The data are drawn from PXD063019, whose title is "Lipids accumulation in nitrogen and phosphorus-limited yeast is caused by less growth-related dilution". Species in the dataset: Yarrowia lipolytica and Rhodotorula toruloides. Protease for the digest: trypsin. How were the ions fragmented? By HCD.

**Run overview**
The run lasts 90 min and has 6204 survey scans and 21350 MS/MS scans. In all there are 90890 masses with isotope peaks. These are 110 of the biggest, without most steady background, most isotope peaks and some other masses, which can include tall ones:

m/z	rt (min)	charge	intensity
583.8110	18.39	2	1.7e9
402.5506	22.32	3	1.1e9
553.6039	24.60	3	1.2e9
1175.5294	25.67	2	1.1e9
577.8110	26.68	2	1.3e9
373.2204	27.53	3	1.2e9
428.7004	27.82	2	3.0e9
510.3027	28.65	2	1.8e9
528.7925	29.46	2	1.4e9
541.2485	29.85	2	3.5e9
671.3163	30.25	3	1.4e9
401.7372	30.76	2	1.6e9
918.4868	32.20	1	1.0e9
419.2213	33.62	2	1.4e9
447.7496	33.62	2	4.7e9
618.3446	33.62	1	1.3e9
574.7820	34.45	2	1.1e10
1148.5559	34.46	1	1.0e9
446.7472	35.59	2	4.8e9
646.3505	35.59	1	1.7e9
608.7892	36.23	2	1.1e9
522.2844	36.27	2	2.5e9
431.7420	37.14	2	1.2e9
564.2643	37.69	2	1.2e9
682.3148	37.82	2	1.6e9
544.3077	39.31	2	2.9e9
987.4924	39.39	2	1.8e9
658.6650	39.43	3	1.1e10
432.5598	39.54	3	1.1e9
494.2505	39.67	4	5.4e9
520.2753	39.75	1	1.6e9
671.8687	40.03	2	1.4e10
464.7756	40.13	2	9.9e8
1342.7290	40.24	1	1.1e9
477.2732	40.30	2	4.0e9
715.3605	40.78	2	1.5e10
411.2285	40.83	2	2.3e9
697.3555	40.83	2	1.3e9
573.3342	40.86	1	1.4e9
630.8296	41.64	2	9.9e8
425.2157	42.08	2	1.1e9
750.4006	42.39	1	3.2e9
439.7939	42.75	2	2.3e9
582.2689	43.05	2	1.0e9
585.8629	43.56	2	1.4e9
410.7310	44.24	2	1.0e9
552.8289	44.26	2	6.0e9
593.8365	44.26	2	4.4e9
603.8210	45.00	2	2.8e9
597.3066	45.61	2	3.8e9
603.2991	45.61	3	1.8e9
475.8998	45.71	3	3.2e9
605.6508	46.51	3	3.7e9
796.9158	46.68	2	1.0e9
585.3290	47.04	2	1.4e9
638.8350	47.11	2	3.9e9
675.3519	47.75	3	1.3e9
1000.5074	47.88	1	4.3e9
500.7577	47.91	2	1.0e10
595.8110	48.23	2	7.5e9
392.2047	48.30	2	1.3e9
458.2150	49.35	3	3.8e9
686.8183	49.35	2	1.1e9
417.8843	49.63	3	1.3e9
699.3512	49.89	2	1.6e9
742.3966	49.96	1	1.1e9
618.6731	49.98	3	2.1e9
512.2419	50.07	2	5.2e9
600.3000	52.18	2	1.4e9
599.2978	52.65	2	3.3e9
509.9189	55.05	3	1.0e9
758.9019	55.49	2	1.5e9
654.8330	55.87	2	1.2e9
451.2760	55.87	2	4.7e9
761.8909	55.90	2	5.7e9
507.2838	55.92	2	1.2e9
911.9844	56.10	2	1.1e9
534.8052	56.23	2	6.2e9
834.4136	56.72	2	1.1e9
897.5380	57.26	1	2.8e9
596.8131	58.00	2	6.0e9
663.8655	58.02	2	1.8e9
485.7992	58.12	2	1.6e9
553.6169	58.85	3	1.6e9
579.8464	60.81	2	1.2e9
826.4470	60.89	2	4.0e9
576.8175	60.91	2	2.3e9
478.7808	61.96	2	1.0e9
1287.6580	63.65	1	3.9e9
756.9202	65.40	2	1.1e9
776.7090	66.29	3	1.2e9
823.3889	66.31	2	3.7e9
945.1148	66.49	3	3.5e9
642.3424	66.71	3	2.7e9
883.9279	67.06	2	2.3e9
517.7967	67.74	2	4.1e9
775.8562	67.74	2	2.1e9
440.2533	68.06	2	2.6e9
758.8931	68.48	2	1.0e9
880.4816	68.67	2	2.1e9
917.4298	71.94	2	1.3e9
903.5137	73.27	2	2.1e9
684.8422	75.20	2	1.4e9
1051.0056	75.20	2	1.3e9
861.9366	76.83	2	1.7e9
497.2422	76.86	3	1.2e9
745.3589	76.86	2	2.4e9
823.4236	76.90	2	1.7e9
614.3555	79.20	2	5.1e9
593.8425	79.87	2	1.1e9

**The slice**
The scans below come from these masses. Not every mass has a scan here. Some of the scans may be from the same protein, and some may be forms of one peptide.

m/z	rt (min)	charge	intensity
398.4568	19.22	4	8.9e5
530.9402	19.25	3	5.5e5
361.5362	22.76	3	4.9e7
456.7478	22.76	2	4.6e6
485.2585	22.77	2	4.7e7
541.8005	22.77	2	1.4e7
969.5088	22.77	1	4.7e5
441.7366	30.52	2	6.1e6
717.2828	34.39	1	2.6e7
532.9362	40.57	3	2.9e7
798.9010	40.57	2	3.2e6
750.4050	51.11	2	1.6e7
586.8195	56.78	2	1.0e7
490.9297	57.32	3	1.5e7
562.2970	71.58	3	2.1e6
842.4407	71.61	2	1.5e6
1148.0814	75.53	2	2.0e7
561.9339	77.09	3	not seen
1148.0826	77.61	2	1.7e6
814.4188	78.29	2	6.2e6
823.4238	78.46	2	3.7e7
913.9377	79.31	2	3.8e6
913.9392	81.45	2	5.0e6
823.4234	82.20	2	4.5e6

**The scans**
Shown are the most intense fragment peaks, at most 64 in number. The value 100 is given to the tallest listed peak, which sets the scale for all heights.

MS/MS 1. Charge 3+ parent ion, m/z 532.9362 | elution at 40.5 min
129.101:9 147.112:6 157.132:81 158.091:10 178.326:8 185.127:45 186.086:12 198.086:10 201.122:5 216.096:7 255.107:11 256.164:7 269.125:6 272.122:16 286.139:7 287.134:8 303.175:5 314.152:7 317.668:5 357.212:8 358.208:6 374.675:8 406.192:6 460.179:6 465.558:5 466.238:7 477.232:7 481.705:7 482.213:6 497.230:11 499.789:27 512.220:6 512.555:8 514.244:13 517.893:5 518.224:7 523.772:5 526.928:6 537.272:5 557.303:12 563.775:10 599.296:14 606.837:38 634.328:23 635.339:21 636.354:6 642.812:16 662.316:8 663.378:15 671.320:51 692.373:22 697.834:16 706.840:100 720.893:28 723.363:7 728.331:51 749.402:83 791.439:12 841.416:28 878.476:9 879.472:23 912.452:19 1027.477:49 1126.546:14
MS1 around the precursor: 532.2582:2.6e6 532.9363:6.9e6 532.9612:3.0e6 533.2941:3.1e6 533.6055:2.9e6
Peak labels:
147.112,y1 +K
406.192,y4 +GSD
477.232,y5 +A
728.331,y8 +GGH
841.416,y9 +L
912.452,y10 +A
1027.477,y11 +D
514.244,y11++
1126.546,y12 +V
563.775,y12++
599.296,y13++ +A
642.812,y14++ +S
706.840,y16++ +AG
185.127,b2 +AL
256.164,b3 +A
129.101,y1-H2O
662.316,y15-H2O++
697.834,y16-H2O++
157.132,a2
526.928,parent-H2O+++
198.086,AGS-H2O internal
216.096,AGS internal
286.139,AVD internal
287.134,AGSA internal
Leading candidate: ALAGSAVDALGGHAGSDK
Certainty: 99%
Runners-up: -
Source protein: Dopey, N-terminal-domain containing protein (FGENESH: predicted gene_2.245, A0A0K3C9K5)

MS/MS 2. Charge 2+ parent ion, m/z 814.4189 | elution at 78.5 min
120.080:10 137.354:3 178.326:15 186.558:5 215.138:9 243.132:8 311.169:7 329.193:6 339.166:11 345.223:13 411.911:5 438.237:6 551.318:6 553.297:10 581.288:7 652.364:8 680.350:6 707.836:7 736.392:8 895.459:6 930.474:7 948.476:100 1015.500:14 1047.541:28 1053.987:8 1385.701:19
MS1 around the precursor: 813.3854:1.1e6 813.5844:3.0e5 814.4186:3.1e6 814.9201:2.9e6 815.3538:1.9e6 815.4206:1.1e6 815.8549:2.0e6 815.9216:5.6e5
Peak labels:
345.223,y3 +GIR
736.392,y6 +YID
948.476,y8 +PD
1047.541,y9 +V
1385.701,y13
243.132,b2 +LE
581.288,b6
680.350,b7 +V
930.474,y8-H2O
215.138,a2
553.297,a6
652.364,a7
339.166,AD(-h2o)GI internal
Leading candidate: LEAD(-h2o)GIVPDYIDGIR
Certainty: 35%
Runners-up: something else (65%)
Source protein: acetylglutamate kinase (FGENESH: predicted gene_10.67, A0A0K3CIA0), if the peptide is right

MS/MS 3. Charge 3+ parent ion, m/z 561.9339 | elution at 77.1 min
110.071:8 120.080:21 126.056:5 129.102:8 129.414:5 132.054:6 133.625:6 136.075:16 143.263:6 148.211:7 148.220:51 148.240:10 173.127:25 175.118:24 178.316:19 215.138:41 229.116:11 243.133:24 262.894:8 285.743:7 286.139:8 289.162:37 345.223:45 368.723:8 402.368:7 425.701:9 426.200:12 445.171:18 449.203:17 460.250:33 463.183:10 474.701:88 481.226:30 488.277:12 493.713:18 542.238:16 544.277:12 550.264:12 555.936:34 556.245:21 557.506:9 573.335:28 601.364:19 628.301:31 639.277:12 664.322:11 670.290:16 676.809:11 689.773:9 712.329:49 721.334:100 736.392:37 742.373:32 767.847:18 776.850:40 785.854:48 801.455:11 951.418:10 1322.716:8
Peak labels:
175.118,y1 +R
345.223,y3 +GI
460.250,y4 +D
573.335,y5 +I
736.392,y6 +Y
493.713,y8++ +PD(ca)
628.301,y11++ +GIV
721.334,y13++ +AD
481.226,y13+++
785.854,y14++ +E
243.133,b2 +LE
676.809,y12-H2O++
712.329,y13-H2O++
776.850,y14-H2O++
215.138,a2
229.116,ID internal
286.139,DGI internal
449.203,YIDG internal
463.183,IVPD(ca) internal
136.075,imm. Y
Leading candidate: LEADGIVPDYIDGIR, carrying a calcium ion in place of two protons (+37.947 Da) at an undetermined site
Certainty: 90%
Runners-up: -
Source protein: acetylglutamate kinase (FGENESH: predicted gene_10.67, A0A0K3CIA0)

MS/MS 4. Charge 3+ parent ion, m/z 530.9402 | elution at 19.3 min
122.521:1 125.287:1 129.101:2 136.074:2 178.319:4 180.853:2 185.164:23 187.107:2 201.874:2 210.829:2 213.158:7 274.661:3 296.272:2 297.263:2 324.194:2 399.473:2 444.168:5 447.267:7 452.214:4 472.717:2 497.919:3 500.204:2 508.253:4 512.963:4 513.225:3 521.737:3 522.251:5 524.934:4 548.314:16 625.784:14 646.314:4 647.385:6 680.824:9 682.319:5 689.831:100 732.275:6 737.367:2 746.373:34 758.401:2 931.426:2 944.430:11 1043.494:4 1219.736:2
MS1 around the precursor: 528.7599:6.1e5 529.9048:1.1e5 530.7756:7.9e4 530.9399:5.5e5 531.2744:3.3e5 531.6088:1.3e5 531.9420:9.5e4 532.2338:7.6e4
Peak labels:
447.267,y4
548.314,y5 +T
274.661,y5++
647.385,y6 +V
324.194,y6++
646.314,y11++
689.831,y12++ +S
746.373,y13++ +L
497.919,y13+++
213.158,b2 +VL
944.430,b8
472.717,b8++
1043.494,b9 +V
522.251,b9++
129.101,y1-H2O
680.824,y12-H2O++
737.367,y13-H2O++
185.164,a2
524.934,parent-H2O+++
Leading candidate: VLSERDEDVTSGRK
Certainty: 90%
Runners-up: -
Source protein: acetylglutamate kinase (FGENESH: predicted gene_10.67, A0A0K3CIA0)

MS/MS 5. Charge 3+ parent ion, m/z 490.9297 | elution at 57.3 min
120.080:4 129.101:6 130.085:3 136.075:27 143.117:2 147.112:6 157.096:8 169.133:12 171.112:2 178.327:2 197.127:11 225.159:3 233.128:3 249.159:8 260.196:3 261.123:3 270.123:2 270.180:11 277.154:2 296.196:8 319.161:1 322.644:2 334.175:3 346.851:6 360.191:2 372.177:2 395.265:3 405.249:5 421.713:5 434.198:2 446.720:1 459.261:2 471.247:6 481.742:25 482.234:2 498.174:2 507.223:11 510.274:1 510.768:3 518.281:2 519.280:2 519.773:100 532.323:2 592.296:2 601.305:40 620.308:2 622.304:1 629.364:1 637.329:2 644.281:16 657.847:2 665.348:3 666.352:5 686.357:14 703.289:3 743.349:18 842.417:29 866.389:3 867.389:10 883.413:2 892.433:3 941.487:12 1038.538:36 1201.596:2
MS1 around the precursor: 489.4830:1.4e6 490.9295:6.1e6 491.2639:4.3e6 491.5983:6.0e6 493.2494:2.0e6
Peak labels:
147.112,y1 +K
319.161,y3 +GD
507.223,y5 +GM
644.281,y6 +H
322.644,y6++
743.349,y7 +V
372.177,y7++
842.417,y8 +V
421.713,y8++
941.487,y9 +V
471.247,y9++
1038.538,y10 +P
519.773,y10++
1201.596,y11 +Y
601.305,y11++
657.847,y12++ +L
686.357,y13++ +G
157.096,b2 +VG
270.180,b3 +L
629.364,b6 +YPV
130.085,y1-NH3
510.768,y10-H2O++
592.296,y11-H2O++
129.101,a2
143.117,GL-CO internal
169.133,PV-CO internal
171.112,GL internal
197.127,PV internal
233.128,YP-CO internal
249.159,LY-CO internal
261.123,YP internal
277.154,LY internal
296.196,PVV internal
334.175,GLY internal
360.191,YPV internal
395.265,PVVV internal
459.261,YPVV internal
532.323,PVVVH internal
136.075,imm. Y
Leading candidate: VGLYPVVVHGMGDK
Certainty: 99%
Runners-up: -
Source protein: acetylglutamate kinase (FGENESH: predicted gene_10.67, A0A0K3CIA0)

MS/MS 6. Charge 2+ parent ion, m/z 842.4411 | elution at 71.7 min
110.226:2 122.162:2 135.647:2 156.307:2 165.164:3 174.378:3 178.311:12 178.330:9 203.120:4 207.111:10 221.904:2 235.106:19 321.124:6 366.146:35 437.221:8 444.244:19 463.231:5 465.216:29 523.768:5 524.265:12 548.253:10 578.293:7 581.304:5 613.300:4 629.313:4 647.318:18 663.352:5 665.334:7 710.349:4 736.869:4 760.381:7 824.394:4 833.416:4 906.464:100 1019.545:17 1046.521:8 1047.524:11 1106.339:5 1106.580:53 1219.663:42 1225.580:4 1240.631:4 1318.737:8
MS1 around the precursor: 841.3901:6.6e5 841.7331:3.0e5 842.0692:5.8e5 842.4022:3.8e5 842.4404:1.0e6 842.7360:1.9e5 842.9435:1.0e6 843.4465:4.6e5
Peak labels:
444.244,y4
581.304,y5 +H
710.349,y6 +E
906.464,y8 +PV
1019.545,y9 +L
1106.580,y10 +S
1219.663,y11 +I
1318.737,y12 +V
235.106,b2 +SF
366.146,b3 +M
465.216,b4 +V
578.293,b5 +I
665.334,b6 +S
1240.631,b11
647.318,b6-H2O
760.381,b14-H2O++
207.111,a2
437.221,a4
463.231,PVEH internal
Leading candidate: SFMVISLPVEHPAEK
Certainty: 99%
Runners-up: -
Source protein: DUF3074 domain-containing protein (AAT19DRAFT_9124, A0A2T0AJ85)

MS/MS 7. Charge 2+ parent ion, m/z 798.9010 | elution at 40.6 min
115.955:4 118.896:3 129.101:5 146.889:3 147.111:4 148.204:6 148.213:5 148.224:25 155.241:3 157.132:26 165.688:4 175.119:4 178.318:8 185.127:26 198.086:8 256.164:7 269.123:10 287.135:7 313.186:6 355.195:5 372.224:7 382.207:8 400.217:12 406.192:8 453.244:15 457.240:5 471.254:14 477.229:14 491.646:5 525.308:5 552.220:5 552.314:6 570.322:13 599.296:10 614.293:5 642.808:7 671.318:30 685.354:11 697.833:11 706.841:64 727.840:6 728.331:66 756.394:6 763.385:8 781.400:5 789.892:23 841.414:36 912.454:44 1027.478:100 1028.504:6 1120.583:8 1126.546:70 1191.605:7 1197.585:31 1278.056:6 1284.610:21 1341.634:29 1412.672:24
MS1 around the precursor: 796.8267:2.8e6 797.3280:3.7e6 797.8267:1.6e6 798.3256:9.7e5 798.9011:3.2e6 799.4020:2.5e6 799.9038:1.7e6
The same neutral mass as scan 1, at another charge and at about the same time. The peaks in common include that scan's y8, y9, y10, y11, y12, y13++, y14++ and y16++.
Peak labels:
147.111,y1 +K
406.192,y4 +GSD
477.229,y5 +A
614.293,y6 +H
671.318,y7 +G
728.331,y8 +G
841.414,y9 +L
912.454,y10 +A
1027.478,y11 +D
1126.546,y12 +V
1197.585,y13 +A
599.296,y13++
1284.610,y14 +S
642.808,y14++
1341.634,y15 +G
1412.672,y16 +A
706.841,y16++
763.385,y17++ +L
185.127,b2 +AL
256.164,b3 +A
313.186,b4 +G
400.217,b5 +S
471.254,b6 +A
570.322,b7 +V
685.354,b8 +D
756.394,b9 +A
1120.583,b13
1191.605,b14 +A
129.101,y1-H2O
697.833,y16-H2O++
382.207,b5-H2O
453.244,b6-H2O
552.314,b7-H2O
157.132,a2
372.224,a5
789.892,parent-H2O++
287.135,AGSA internal
Leading candidate: ALAGSAVDALGGHAGSDK
Certainty: 99%
Runners-up: -
Source protein: Dopey, N-terminal-domain containing protein (FGENESH: predicted gene_2.245, A0A0K3C9K5)

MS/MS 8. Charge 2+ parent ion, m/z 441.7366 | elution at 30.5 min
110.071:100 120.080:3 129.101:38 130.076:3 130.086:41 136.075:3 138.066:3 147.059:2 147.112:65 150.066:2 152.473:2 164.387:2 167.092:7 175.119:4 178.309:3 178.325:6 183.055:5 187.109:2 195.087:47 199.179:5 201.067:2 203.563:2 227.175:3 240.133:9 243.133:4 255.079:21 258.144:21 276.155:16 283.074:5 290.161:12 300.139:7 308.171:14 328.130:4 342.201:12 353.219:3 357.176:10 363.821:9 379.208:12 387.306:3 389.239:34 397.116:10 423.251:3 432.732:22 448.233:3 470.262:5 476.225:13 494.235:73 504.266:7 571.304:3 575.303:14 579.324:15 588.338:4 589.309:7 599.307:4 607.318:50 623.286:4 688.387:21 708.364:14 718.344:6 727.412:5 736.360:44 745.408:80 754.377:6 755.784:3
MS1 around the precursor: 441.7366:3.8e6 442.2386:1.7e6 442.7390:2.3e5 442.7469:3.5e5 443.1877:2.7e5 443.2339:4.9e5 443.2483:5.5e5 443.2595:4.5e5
Peak labels:
147.112,y1 +K
276.155,y2 +E
389.239,y3 +L
504.266,y4 +D
575.303,y5 +A
688.387,y6 +L
745.408,y7 +G
195.087,b2 +HG
308.171,b3 +L
379.208,b4 +A
494.235,b5 +D
607.318,b6 +L
736.360,b7 +E
129.101,y1-H2O
130.086,y1-NH3
258.144,y2-H2O
290.161,b3-H2O
476.225,b5-H2O
589.309,b6-H2O
718.344,b7-H2O
167.092,a2
579.324,a6
708.364,a7
432.732,parent-H2O++
243.133,LE internal
357.176,GLAD internal
110.071,imm. H
Leading candidate: HGLADLEK
Certainty: 99%
Runners-up: -
Source protein: BY PROTMAP: gi|342319618|gb|EGU11565.1| Proteophosphoglycan ppg4 [Rhodotorula glutinis ATCC 204091] (FGENESH: predicted gene_6.114, A0A0K3CJJ5)

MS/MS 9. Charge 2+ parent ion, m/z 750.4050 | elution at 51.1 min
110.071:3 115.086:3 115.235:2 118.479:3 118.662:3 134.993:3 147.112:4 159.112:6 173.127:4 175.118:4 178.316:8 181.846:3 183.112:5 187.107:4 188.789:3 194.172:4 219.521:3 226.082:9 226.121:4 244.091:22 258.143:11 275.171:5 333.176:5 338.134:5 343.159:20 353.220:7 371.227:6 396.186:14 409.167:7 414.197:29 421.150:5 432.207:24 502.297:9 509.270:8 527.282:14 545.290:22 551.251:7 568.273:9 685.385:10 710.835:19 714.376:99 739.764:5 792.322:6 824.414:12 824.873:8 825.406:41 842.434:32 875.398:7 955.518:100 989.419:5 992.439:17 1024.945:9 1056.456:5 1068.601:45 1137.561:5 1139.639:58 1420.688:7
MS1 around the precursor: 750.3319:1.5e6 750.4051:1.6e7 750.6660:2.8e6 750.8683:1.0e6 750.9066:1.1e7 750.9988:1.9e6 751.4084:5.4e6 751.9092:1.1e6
Peak labels:
147.112,y1 +K
275.171,y2 +Q
502.297,y4 +NL
714.376,y6 +PD
842.434,y7 +Q
955.518,y8 +I
1068.601,y9 +I
1139.639,y10 +A
432.207,b5
545.290,b6 +I
258.143,y2-NH3
371.227,y3-NH3
825.406,y7-NH3
244.091,b3-H2O
343.159,b4-H2O
414.197,b5-H2O
527.282,b6-H2O
159.112,SV-CO internal
187.107,SV internal
568.273,PDNLQ internal
Leading candidate: SSSVAIIQPDNLQK
Certainty: 99%
Runners-up: -
Source protein: acetylglutamate kinase (FGENESH: predicted gene_10.67, A0A0K3CIA0)

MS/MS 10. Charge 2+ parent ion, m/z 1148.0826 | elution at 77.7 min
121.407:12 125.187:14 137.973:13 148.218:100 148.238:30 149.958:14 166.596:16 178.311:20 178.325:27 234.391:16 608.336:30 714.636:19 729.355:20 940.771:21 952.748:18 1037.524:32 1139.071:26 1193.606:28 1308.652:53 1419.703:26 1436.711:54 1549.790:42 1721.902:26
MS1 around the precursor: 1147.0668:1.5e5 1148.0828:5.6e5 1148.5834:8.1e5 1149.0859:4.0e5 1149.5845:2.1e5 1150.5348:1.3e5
Peak labels:
608.336,y5
1037.524,y9
1193.606,y11 +GV
1308.652,y12 +N(deam)
1436.711,y13 +Q
1549.790,y14 +I
1721.902,y16 +TA
1419.703,y13-NH3
729.355,b7-NH3
1139.071,parent-H2O++
Leading candidate: FLANQTAIQN(deam)GVTDNVFNSIK
Certainty: 90%
Runners-up: -
Source protein: acetylglutamate kinase (FGENESH: predicted gene_10.67, A0A0K3CIA0)

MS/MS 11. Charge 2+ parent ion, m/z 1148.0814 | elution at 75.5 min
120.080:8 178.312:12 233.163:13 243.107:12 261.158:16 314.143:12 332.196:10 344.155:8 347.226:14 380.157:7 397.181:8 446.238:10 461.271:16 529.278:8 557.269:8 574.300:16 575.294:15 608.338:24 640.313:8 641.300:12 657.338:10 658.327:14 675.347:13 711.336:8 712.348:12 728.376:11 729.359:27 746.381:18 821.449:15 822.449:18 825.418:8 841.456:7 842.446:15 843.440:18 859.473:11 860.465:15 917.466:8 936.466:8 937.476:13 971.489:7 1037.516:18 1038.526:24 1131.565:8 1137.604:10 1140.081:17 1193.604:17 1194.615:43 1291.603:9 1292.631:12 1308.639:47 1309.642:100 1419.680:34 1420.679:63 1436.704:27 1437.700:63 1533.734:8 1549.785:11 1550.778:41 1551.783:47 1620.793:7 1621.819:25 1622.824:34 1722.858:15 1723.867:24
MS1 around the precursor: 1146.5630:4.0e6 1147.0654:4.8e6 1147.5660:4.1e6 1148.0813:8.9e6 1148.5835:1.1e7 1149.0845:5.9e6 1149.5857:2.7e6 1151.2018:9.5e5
Same precursor as scan 10, but 2 min earlier. The peaks in common include scan 10's y5, y9, y11, y12, y13 and y14.
Peak labels:
347.226,y3 +SIK
461.271,y4 +N
608.338,y5 +F
821.449,y7 +NV
936.466,y8 +D
1037.516,y9 +T
1193.604,y11 +GV
1308.639,y12 +N(deam)
1436.704,y13 +Q
1549.785,y14 +I
1620.793,y15 +A
261.158,b2 +FL
332.196,b3 +A
446.238,b4 +N
574.300,b5 +Q
675.347,b6 +T
746.381,b7 +A
859.473,b8 +I
1291.603,y12-NH3
1419.680,y13-NH3
557.269,b5-NH3
657.338,b6-H2O
658.327,b6-NH3
728.376,b7-H2O
729.359,b7-NH3
841.456,b8-H2O
842.446,b8-NH3
233.163,a2
314.143,ANQ internal
344.155,NQT internal
120.080,imm. F
Leading candidate: FLANQTAIQN(deam)GVTDNVFNSIK
Certainty: 95%
Runners-up: -
Source protein: acetylglutamate kinase (FGENESH: predicted gene_10.67, A0A0K3CIA0)

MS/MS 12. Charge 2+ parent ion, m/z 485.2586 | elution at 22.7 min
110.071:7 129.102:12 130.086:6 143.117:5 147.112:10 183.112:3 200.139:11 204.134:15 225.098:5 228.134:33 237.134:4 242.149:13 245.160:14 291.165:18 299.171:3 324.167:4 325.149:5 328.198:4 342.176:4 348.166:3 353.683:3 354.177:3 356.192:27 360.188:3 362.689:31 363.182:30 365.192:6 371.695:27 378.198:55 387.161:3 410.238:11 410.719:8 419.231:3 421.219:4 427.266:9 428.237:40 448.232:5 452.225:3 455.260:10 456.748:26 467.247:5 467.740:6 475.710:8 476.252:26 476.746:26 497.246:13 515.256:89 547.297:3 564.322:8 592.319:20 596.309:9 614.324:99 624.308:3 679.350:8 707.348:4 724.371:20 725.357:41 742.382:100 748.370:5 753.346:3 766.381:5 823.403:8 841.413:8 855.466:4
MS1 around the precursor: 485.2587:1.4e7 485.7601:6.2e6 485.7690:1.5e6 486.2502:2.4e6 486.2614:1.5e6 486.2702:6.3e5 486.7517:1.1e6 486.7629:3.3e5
Peak labels:
147.112,y1 +K
204.134,y2 +G
291.165,y3 +S
378.198,y4 +S
515.256,y5 +H
614.324,y6 +V
742.382,y7 +Q
371.695,y7++
855.466,y8 +I
428.237,y8++
456.748,y9++ +G
228.134,b3 +GGI
356.192,b4 +Q
455.260,b5 +V
592.319,b6 +H
679.350,b7 +S
766.381,b8 +S
823.403,b9 +G
129.102,y1-H2O
130.086,y1-NH3
360.188,y4-H2O
497.246,y5-H2O
596.309,y6-H2O
724.371,y7-H2O
725.357,y7-NH3
362.689,y7-H2O++
363.182,y7-NH3++
419.231,y8-H2O++
448.232,y9-NH3++
748.370,b8-H2O
200.139,a3
328.198,a4
427.266,a5
564.322,a6
476.252,parent-H2O++
476.746,parent-NH3++
225.098,HS internal
237.134,VH internal
242.149,IQ internal
299.171,GIQ internal
324.167,VHS internal
365.192,QVH internal
452.225,QVHS internal
110.071,imm. H
Leading candidate: GGIQVHSSGK
Certainty: 99%
Runners-up: -
Source protein: acetylglutamate kinase (FGENESH: predicted gene_10.67, A0A0K3CIA0)

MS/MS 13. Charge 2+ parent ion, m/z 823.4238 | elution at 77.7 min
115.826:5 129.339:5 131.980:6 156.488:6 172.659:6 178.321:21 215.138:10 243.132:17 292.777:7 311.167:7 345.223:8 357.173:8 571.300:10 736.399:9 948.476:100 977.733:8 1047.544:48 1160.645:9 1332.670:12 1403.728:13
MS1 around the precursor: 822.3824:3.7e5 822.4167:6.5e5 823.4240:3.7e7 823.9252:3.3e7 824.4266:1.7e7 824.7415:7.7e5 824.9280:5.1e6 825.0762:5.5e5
Compared with scan 3, the neutral mass is about 37.95 Da lighter. Recurring here: scan 3's b2, y3 and y6.
Peak labels:
345.223,y3 +GIR
736.399,y6 +YID
948.476,y8 +PD
1047.544,y9 +V
1160.645,y10 +I
1332.670,y12 +DG
1403.728,y13 +A
243.132,b2 +LE
215.138,a2
357.173,ADGI internal
Leading candidate: LEADGIVPDYIDGIR
Certainty: 99%
Runners-up: -
Source protein: acetylglutamate kinase (FGENESH: predicted gene_10.67, A0A0K3CIA0)

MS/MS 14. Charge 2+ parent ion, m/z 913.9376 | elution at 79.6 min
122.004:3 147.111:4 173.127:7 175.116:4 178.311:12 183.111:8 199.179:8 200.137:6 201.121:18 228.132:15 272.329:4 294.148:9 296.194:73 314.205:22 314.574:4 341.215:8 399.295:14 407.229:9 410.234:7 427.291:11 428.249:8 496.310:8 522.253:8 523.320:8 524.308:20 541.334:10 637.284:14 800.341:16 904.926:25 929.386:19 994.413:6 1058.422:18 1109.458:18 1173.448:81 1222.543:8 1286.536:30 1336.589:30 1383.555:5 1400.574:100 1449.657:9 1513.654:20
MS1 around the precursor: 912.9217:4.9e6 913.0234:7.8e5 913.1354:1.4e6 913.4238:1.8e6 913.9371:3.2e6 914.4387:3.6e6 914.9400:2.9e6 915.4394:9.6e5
Peak labels:
147.111,y1 +K
294.148,y2 +M(ox)
407.229,y3 +L
522.253,y4 +D
637.284,y5 +D
800.341,y6 +Y
929.386,y7 +E
1058.422,y8 +E
1173.448,y9 +D
1286.536,y10 +L
1400.574,y11 +N
1513.654,y12 +I
201.121,b2 +IS
314.205,b3 +L
427.291,b4 +I
541.334,b5 +N
1109.458,y9-CH4SO
1222.543,y10-CH4SO
1383.555,y11-NH3
1449.657,y12-CH4SO
183.111,b2-H2O
296.194,b3-H2O
523.320,b5-H2O
524.308,b5-NH3
173.127,a2
399.295,a4
904.926,parent-H2O++
200.137,IN-CO internal
228.132,IN internal
341.215,LIN internal
428.249,SLIN internal
Leading candidate: ISLINLDEEYDDLM(ox)K
Certainty: 99%
Runners-up: -
Source protein: acetylglutamate kinase (FGENESH: predicted gene_10.67, A0A0K3CIA0)

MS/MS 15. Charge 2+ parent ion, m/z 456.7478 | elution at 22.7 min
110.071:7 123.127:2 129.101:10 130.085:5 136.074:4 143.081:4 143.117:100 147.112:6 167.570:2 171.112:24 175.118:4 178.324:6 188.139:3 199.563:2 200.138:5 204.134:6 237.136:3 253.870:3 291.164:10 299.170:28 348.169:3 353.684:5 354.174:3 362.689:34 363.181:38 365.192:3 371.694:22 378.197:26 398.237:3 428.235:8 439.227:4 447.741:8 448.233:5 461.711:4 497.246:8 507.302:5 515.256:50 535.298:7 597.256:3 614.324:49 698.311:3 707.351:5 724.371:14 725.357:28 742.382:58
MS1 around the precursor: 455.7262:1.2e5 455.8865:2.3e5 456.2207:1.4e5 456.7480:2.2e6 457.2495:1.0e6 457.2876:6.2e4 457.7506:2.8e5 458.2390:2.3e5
Compared with scan 12, this peptide measures about 57.02 Da lighter. The two peak together, so the shorter may have broken off the longer in the ion source. The peaks in common include that scan's y2, y3, y4, y5, y6, y7, y7++ and y8++. Moved by the same mass: that scan's b3 to 171.112 (b2 here), b4 to 299.170 (b3 here), b5 to 398.237 (b4 here), b6 to 535.298 (b5 here).
Peak labels:
147.112,y1 +K
204.134,y2 +G
291.164,y3 +S
378.197,y4 +S
515.256,y5 +H
614.324,y6 +V
742.382,y7 +Q
371.694,y7++
428.235,y8++ +I
171.112,b2 +GI
299.170,b3 +Q
398.237,b4 +V
535.298,b5 +H
129.101,y1-H2O
130.085,y1-NH3
497.246,y5-H2O
724.371,y7-H2O
725.357,y7-NH3
362.689,y7-H2O++
363.181,y7-NH3++
143.117,a2
507.302,a5
447.741,parent-H2O++
448.233,parent-NH3++
237.136,VH internal
365.192,QVH internal
110.071,imm. H
Leading candidate: GIQVHSSGK
Certainty: 99%
Runners-up: -
Source protein: acetylglutamate kinase (FGENESH: predicted gene_10.67, A0A0K3CIA0)

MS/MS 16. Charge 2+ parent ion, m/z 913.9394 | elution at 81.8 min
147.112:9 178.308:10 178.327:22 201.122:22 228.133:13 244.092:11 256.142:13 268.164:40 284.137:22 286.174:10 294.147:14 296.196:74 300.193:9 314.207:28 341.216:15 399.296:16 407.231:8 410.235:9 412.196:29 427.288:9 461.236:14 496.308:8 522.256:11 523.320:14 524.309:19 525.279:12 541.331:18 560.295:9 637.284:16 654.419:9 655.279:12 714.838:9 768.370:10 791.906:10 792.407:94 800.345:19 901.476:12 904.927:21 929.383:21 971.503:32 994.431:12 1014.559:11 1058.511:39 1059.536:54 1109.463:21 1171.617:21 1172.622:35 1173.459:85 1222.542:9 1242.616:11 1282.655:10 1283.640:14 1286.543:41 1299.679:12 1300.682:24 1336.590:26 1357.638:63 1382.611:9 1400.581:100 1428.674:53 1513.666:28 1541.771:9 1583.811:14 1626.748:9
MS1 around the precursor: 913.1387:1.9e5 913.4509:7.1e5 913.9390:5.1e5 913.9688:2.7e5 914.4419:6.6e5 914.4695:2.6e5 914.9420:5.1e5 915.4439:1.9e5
Same precursor as scan 14, but 2 min later. Shared peaks include scan 14's y4, y5, y6, y7, y9, y10, y11 and y12.
Peak labels:
147.112,y1 +K
294.147,y2 +M(ox)
407.231,y3 +L
522.256,y4 +D
637.284,y5 +D
800.345,y6 +Y
929.383,y7 +E
1173.459,y9 +DE
1286.543,y10 +L
1400.581,y11 +N
1513.666,y12 +I
1626.748,y13 +L
201.122,b2 +IS
314.207,b3 +L
427.288,b4 +I
541.331,b5 +N
654.419,b6 +L
994.431,y8-CH4SO
1109.463,y9-CH4SO
1222.542,y10-CH4SO
1336.590,y11-CH4SO
296.196,b3-H2O
523.320,b5-H2O
524.309,b5-NH3
399.296,a4
904.927,parent-H2O++
341.216,LIN internal
Leading candidate: ISLINLDEEYDDLM(ox)K
Certainty: 99%
Runners-up: -
Source protein: acetylglutamate kinase (FGENESH: predicted gene_10.67, A0A0K3CIA0)
Probable co-eluting peptide: VSVLADC(nem)LNNIVNAEK/2 at m/z 913.97, with b3 286.174, y4 461.236, y9 1014.559, y10 1242.616, y11 1357.638, y12 1428.674

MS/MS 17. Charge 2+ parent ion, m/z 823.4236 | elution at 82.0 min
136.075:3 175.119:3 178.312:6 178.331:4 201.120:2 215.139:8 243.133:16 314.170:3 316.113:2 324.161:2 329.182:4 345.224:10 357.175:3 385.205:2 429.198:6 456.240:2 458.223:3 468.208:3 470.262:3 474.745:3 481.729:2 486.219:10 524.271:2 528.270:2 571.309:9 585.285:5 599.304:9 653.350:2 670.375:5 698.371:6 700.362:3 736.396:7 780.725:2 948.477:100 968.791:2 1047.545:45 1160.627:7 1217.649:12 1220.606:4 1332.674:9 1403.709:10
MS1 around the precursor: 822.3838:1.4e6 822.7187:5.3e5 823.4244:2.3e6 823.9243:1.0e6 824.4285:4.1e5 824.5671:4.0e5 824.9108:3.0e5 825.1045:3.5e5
The same precursor as scan 13, but 4 min later. Recurring here: that scan's b2, y3, y6, y8, y9, y10, y12 and y13.
Peak labels:
175.119,y1 +R
345.224,y3 +GI
736.396,y6 +YID
948.477,y8 +PD
474.745,y8++
1047.545,y9 +V
524.271,y9++
1160.627,y10 +I
1217.649,y11 +G
1332.674,y12 +D
1403.709,y13 +A
243.133,b2 +LE
314.170,b3 +A
429.198,b4 +D
486.219,b5 +G
599.304,b6 +I
698.371,b7 +V
468.208,b5-H2O
215.139,a2
458.223,a5
571.309,a6
670.375,a7
316.113,EAD internal
357.175,ADGI internal
385.205,DGIV internal
136.075,imm. Y
Leading candidate: LEADGIVPDYIDGIR
Certainty: 99%
Runners-up: -
Source protein: acetylglutamate kinase (FGENESH: predicted gene_10.67, A0A0K3CIA0)

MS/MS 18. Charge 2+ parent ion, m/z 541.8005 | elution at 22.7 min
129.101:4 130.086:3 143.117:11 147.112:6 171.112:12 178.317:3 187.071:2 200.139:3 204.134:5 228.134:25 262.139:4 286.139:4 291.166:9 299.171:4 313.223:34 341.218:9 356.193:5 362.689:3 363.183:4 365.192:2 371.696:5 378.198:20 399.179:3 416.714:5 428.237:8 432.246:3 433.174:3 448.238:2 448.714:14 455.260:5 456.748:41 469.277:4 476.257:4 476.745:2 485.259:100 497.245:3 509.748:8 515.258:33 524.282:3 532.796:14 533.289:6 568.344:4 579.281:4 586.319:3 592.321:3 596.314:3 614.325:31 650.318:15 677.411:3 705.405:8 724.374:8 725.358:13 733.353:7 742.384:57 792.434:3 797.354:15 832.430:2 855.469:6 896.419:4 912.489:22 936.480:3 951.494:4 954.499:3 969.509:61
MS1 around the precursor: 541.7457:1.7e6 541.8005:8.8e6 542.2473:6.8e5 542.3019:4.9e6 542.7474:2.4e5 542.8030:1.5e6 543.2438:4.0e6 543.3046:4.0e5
Compared with scan 12, the neutral mass is about 113.08 Da heavier. The two peak together, so the shorter may have broken off the longer in the ion source. Shared peaks include scan 12's y4, y5, y6, y7, y7++, y8, y8++ and y9++. Shifted by that mass: scan 12's b3 to 341.218 (b4 here), b4 to 469.277 (b5 here), b5 to 568.344 (b6 here), b6 to 705.405 (b7 here), b7 to 792.434 (b8 here).
Peak labels:
147.112,y1 +K
204.134,y2 +G
291.166,y3 +S
378.198,y4 +S
515.258,y5 +H
614.325,y6 +V
742.384,y7 +Q
371.696,y7++
855.469,y8 +I
428.237,y8++
912.489,y9 +G
456.748,y9++
969.509,y10 +G
485.259,y10++
171.112,b2 +IG
228.134,b3 +G
341.218,b4 +I
469.277,b5 +Q
568.344,b6 +V
705.405,b7 +H
792.434,b8 +S
936.480,b10 +SG
129.101,y1-H2O
130.086,y1-NH3
497.245,y5-H2O
596.314,y6-H2O
724.374,y7-H2O
725.358,y7-NH3
362.689,y7-H2O++
363.183,y7-NH3++
448.238,y9-NH3++
951.494,y10-H2O
476.257,y10-H2O++
476.745,y10-NH3++
143.117,a2
200.139,a3
313.223,a4
677.411,a7
532.796,parent-H2O++
533.289,parent-NH3++
299.171,GIQ internal
356.193,GGIQ internal
365.192,QVH internal
Leading candidate: IGGIQVHSSGK
Certainty: 99%
Runners-up: -
Source protein: acetylglutamate kinase (FGENESH: predicted gene_10.67, A0A0K3CIA0)

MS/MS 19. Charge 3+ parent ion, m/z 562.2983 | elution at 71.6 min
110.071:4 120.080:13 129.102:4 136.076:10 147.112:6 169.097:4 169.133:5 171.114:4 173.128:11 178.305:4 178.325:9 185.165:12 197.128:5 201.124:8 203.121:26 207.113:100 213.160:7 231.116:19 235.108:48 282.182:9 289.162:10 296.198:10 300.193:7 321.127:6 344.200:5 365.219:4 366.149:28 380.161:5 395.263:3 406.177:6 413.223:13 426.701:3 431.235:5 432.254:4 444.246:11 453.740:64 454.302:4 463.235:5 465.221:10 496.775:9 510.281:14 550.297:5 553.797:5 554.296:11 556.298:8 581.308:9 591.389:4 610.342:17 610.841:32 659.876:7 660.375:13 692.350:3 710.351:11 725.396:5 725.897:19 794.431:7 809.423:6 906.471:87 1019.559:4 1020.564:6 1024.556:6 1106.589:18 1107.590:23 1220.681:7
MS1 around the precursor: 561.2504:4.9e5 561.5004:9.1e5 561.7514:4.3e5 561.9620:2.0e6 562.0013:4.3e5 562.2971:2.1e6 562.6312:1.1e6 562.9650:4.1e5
Peak labels:
147.112,y1 +K
444.246,y4 +PAE
581.308,y5 +H
710.351,y6 +E
809.423,y7 +V
906.471,y8 +P
453.740,y8++
1019.559,y9 +L
510.281,y9++
1106.589,y10 +S
553.797,y10++
610.342,y11++ +I
659.876,y12++ +V
725.396,y13++ +M
235.108,b2 +SF
366.149,b3 +M
465.221,b4 +V
129.102,y1-H2O
207.113,a2
556.298,parent-NH3+++
169.097,PA internal
169.133,PV-CO internal
173.128,IS-CO internal
185.165,VI-CO internal
197.128,PV internal
201.124,IS internal
203.121,MV-CO internal
213.160,VI internal
231.116,MV internal
282.182,VIS-H2O internal
300.193,VIS internal
344.200,MVI internal
431.235,MVIS internal
463.235,PVEH internal
110.071,imm. H
120.080,imm. F
554.296,y10++ iso1
610.841,y11++ iso1
660.375,y12++ iso1
725.897,y13++ iso1
1020.564,y9 iso1
1107.590,y10 iso1
Leading candidate: SFMVISLPVEHPAEK isolated at M+1
Certainty: 99%
Runners-up: -
Source protein: DUF3074 domain-containing protein (AAT19DRAFT_9124, A0A2T0AJ85)

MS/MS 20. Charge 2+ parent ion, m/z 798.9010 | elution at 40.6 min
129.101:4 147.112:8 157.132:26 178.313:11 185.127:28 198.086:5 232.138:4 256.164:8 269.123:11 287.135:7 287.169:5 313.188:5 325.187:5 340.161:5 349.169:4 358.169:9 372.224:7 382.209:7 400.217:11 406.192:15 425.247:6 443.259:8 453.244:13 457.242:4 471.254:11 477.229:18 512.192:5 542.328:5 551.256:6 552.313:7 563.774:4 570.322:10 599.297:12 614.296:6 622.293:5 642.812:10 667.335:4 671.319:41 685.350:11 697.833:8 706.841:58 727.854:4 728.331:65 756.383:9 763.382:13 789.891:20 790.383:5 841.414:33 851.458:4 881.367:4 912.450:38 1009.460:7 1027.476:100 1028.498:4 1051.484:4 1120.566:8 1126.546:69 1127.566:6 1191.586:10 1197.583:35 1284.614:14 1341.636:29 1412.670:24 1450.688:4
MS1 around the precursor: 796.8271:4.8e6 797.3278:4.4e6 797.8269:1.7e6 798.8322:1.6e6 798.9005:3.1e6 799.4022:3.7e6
Same precursor as scan 7 and at about the same time. The peaks in common include that scan's y13, y13++, y14, y14++, y15, y16, y16++ and y17++.
Peak labels:
147.112,y1 +K
349.169,y3 +SD
406.192,y4 +G
477.229,y5 +A
728.331,y8 +GGH
841.414,y9 +L
912.450,y10 +A
1027.476,y11 +D
1126.546,y12 +V
563.774,y12++
1197.583,y13 +A
599.297,y13++
1284.614,y14 +S
642.812,y14++
1341.636,y15 +G
1412.670,y16 +A
706.841,y16++
763.382,y17++ +L
185.127,b2 +AL
256.164,b3 +A
313.188,b4 +G
400.217,b5 +S
471.254,b6 +A
570.322,b7 +V
685.350,b8 +D
756.383,b9 +A
1120.566,b13
1450.688,b17
129.101,y1-H2O
1009.460,y11-H2O
697.833,y16-H2O++
382.209,b5-H2O
453.244,b6-H2O
552.313,b7-H2O
667.335,b8-H2O
851.458,b10-H2O
157.132,a2
372.224,a5
443.259,a6
542.328,a7
789.891,parent-H2O++
790.383,parent-NH3++
287.135,AGSA internal
Leading candidate: ALAGSAVDALGGHAGSDK
Certainty: 99%
Runners-up: -
Source protein: Dopey, N-terminal-domain containing protein (FGENESH: predicted gene_2.245, A0A0K3C9K5)

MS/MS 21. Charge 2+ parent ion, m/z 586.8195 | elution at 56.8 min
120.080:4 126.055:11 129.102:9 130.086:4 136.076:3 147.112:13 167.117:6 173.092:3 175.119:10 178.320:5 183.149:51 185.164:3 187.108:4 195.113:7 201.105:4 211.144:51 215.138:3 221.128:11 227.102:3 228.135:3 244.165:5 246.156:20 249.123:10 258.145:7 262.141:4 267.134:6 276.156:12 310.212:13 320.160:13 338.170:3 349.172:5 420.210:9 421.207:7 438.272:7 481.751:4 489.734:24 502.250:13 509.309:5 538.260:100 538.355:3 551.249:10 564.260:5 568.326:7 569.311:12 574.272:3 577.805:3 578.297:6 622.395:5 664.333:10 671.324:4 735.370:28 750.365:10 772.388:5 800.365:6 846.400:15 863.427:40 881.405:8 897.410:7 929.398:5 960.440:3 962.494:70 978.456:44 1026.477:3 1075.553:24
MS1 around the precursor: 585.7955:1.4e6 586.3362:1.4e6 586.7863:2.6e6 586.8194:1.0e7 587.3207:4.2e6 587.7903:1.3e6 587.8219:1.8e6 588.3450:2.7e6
Peak labels:
147.112,y1 +K
262.141,y2 +D
349.172,y3 +S
420.210,y4 +A
551.249,y5 +M
664.333,y6 +L
735.370,y7 +A
863.427,y8 +Q
962.494,y9 +V
481.751,y9++
211.144,b2 +PL
310.212,b3 +V
438.272,b4 +Q
509.309,b5 +A
622.395,b6 +L
129.102,y1-H2O
130.086,y1-NH3
846.400,y8-NH3
183.149,a2
228.135,VQ internal
Leading candidate: PLVQALMASDK
Certainty: 99%
Runners-up: -
Source protein: Dopey, N-terminal-domain containing protein (FGENESH: predicted gene_2.245, A0A0K3C9K5)

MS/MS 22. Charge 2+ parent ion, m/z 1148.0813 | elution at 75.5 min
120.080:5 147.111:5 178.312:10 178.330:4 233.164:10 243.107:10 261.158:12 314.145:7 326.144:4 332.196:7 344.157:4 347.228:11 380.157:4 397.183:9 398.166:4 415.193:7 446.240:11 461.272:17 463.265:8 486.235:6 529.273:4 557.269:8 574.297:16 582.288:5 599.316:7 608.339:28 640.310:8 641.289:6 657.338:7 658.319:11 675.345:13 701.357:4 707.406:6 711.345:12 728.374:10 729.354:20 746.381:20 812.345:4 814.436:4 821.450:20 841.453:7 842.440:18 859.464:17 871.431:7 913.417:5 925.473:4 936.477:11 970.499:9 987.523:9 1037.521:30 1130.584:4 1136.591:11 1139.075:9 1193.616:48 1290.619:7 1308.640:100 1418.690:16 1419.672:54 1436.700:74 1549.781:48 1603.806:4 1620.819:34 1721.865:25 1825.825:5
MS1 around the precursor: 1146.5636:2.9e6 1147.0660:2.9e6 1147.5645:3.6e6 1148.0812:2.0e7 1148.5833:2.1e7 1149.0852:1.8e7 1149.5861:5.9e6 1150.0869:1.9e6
The same precursor as scan 11 and at about the same time. Recurring here: that scan's y7, y8, y9, y11, y12, y13, y14 and y15.
Peak labels:
147.111,y1 +K
347.228,y3 +SI
461.272,y4 +N
608.339,y5 +F
707.406,y6 +V
821.450,y7 +N
936.477,y8 +D
1037.521,y9 +T
1136.591,y10 +V
1193.616,y11 +G
1308.640,y12 +N(deam)
1436.700,y13 +Q
1549.781,y14 +I
1620.819,y15 +A
1721.865,y16 +T
925.473,y17++ +Q
261.158,b2 +FL
332.196,b3 +A
446.240,b4 +N
574.297,b5 +Q
675.345,b6 +T
746.381,b7 +A
859.464,b8 +I
987.523,b9 +Q
1290.619,y12-H2O
1418.690,y13-H2O
1419.672,y13-NH3
1603.806,y15-NH3
557.269,b5-NH3
657.338,b6-H2O
658.319,b6-NH3
728.374,b7-H2O
729.354,b7-NH3
841.453,b8-H2O
842.440,b8-NH3
970.499,b9-NH3
233.164,a2
1139.075,parent-H2O++
243.107,NQ internal
314.145,ANQ internal
326.144,NQT-H2O internal
344.157,NQT internal
415.193,ANQT internal
120.080,imm. F
Leading candidate: FLANQTAIQN(deam)GVTDNVFNSIK
Certainty: 99%
Runners-up: -
Source protein: acetylglutamate kinase (FGENESH: predicted gene_10.67, A0A0K3CIA0)

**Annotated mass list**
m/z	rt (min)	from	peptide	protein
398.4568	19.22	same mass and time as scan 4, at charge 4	VLSERDEDVTSGRK	acetylglutamate kinase (A0A0K3CIA0)
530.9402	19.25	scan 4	VLSERDEDVTSGRK	acetylglutamate kinase (A0A0K3CIA0)
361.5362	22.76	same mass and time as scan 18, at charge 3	IGGIQVHSSGK	acetylglutamate kinase (A0A0K3CIA0)
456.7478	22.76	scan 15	GIQVHSSGK	acetylglutamate kinase (A0A0K3CIA0)
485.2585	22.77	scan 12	GGIQVHSSGK	acetylglutamate kinase (A0A0K3CIA0)
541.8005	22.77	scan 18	IGGIQVHSSGK	acetylglutamate kinase (A0A0K3CIA0)
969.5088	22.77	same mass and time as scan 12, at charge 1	GGIQVHSSGK	acetylglutamate kinase (A0A0K3CIA0)
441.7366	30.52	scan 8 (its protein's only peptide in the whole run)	HGLADLEK	BY PROTMAP: gi|342319618|gb|EGU11565.1| Proteophosphoglycan ppg4 [Rhodotorula glutinis ATCC 204091] (A0A0K3CJJ5) (rests on one peptide)
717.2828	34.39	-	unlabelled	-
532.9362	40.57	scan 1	ALAGSAVDALGGHAGSDK	Dopey, N-terminal-domain containing protein (A0A0K3C9K5)
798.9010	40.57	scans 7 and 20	ALAGSAVDALGGHAGSDK	Dopey, N-terminal-domain containing protein (A0A0K3C9K5)
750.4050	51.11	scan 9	SSSVAIIQPDNLQK	acetylglutamate kinase (A0A0K3CIA0)
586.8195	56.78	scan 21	PLVQALMASDK	Dopey, N-terminal-domain containing protein (A0A0K3C9K5)
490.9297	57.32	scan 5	VGLYPVVVHGMGDK	acetylglutamate kinase (A0A0K3CIA0)
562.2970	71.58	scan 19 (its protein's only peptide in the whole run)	SFMVISLPVEHPAEK isolated at M+1	DUF3074 domain-containing protein (A0A2T0AJ85) (rests on one peptide)
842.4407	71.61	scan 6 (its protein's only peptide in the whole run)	SFMVISLPVEHPAEK	DUF3074 domain-containing protein (A0A2T0AJ85) (rests on one peptide)
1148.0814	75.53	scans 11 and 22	FLANQTAIQN(deam)GVTDNVFNSIK	acetylglutamate kinase (A0A0K3CIA0)
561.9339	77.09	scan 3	LEADGIVPDYIDGIR with a calcium ion in place of two protons (+37.947 Da) (unlocalised)	acetylglutamate kinase (A0A0K3CIA0)
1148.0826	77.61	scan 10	FLANQTAIQN(deam)GVTDNVFNSIK	acetylglutamate kinase (A0A0K3CIA0)
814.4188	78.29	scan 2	LEAD(-h2o)GIVPDYIDGIR (only a guess)	acetylglutamate kinase (A0A0K3CIA0), if the peptide is right
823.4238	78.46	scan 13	LEADGIVPDYIDGIR	acetylglutamate kinase (A0A0K3CIA0)
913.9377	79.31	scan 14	ISLINLDEEYDDLM(ox)K	acetylglutamate kinase (A0A0K3CIA0)
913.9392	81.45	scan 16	ISLINLDEEYDDLM(ox)K	acetylglutamate kinase (A0A0K3CIA0)
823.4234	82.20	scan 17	LEADGIVPDYIDGIR	acetylglutamate kinase (A0A0K3CIA0)

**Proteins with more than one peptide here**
- Scans 1, 7, 20 and 21: 2 peptides of Dopey, N-terminal-domain containing protein (FGENESH: predicted gene_2.245, A0A0K3C9K5). These scans cover residues 41-58 and 1595-1605 of its 1877 residues.
- Scans 3, 4, 5, 9, 10, 11, 12, 13, 14, 15, 16, 17, 18 and 22: 9 peptides of acetylglutamate kinase (FGENESH: predicted gene_10.67, A0A0K3CIA0). These scans cover residues 133-146, 151-165, 291-305, 330-343, 378-391, 434-454 and 860-870 of its 909 residues. Scan 2 may belong here too.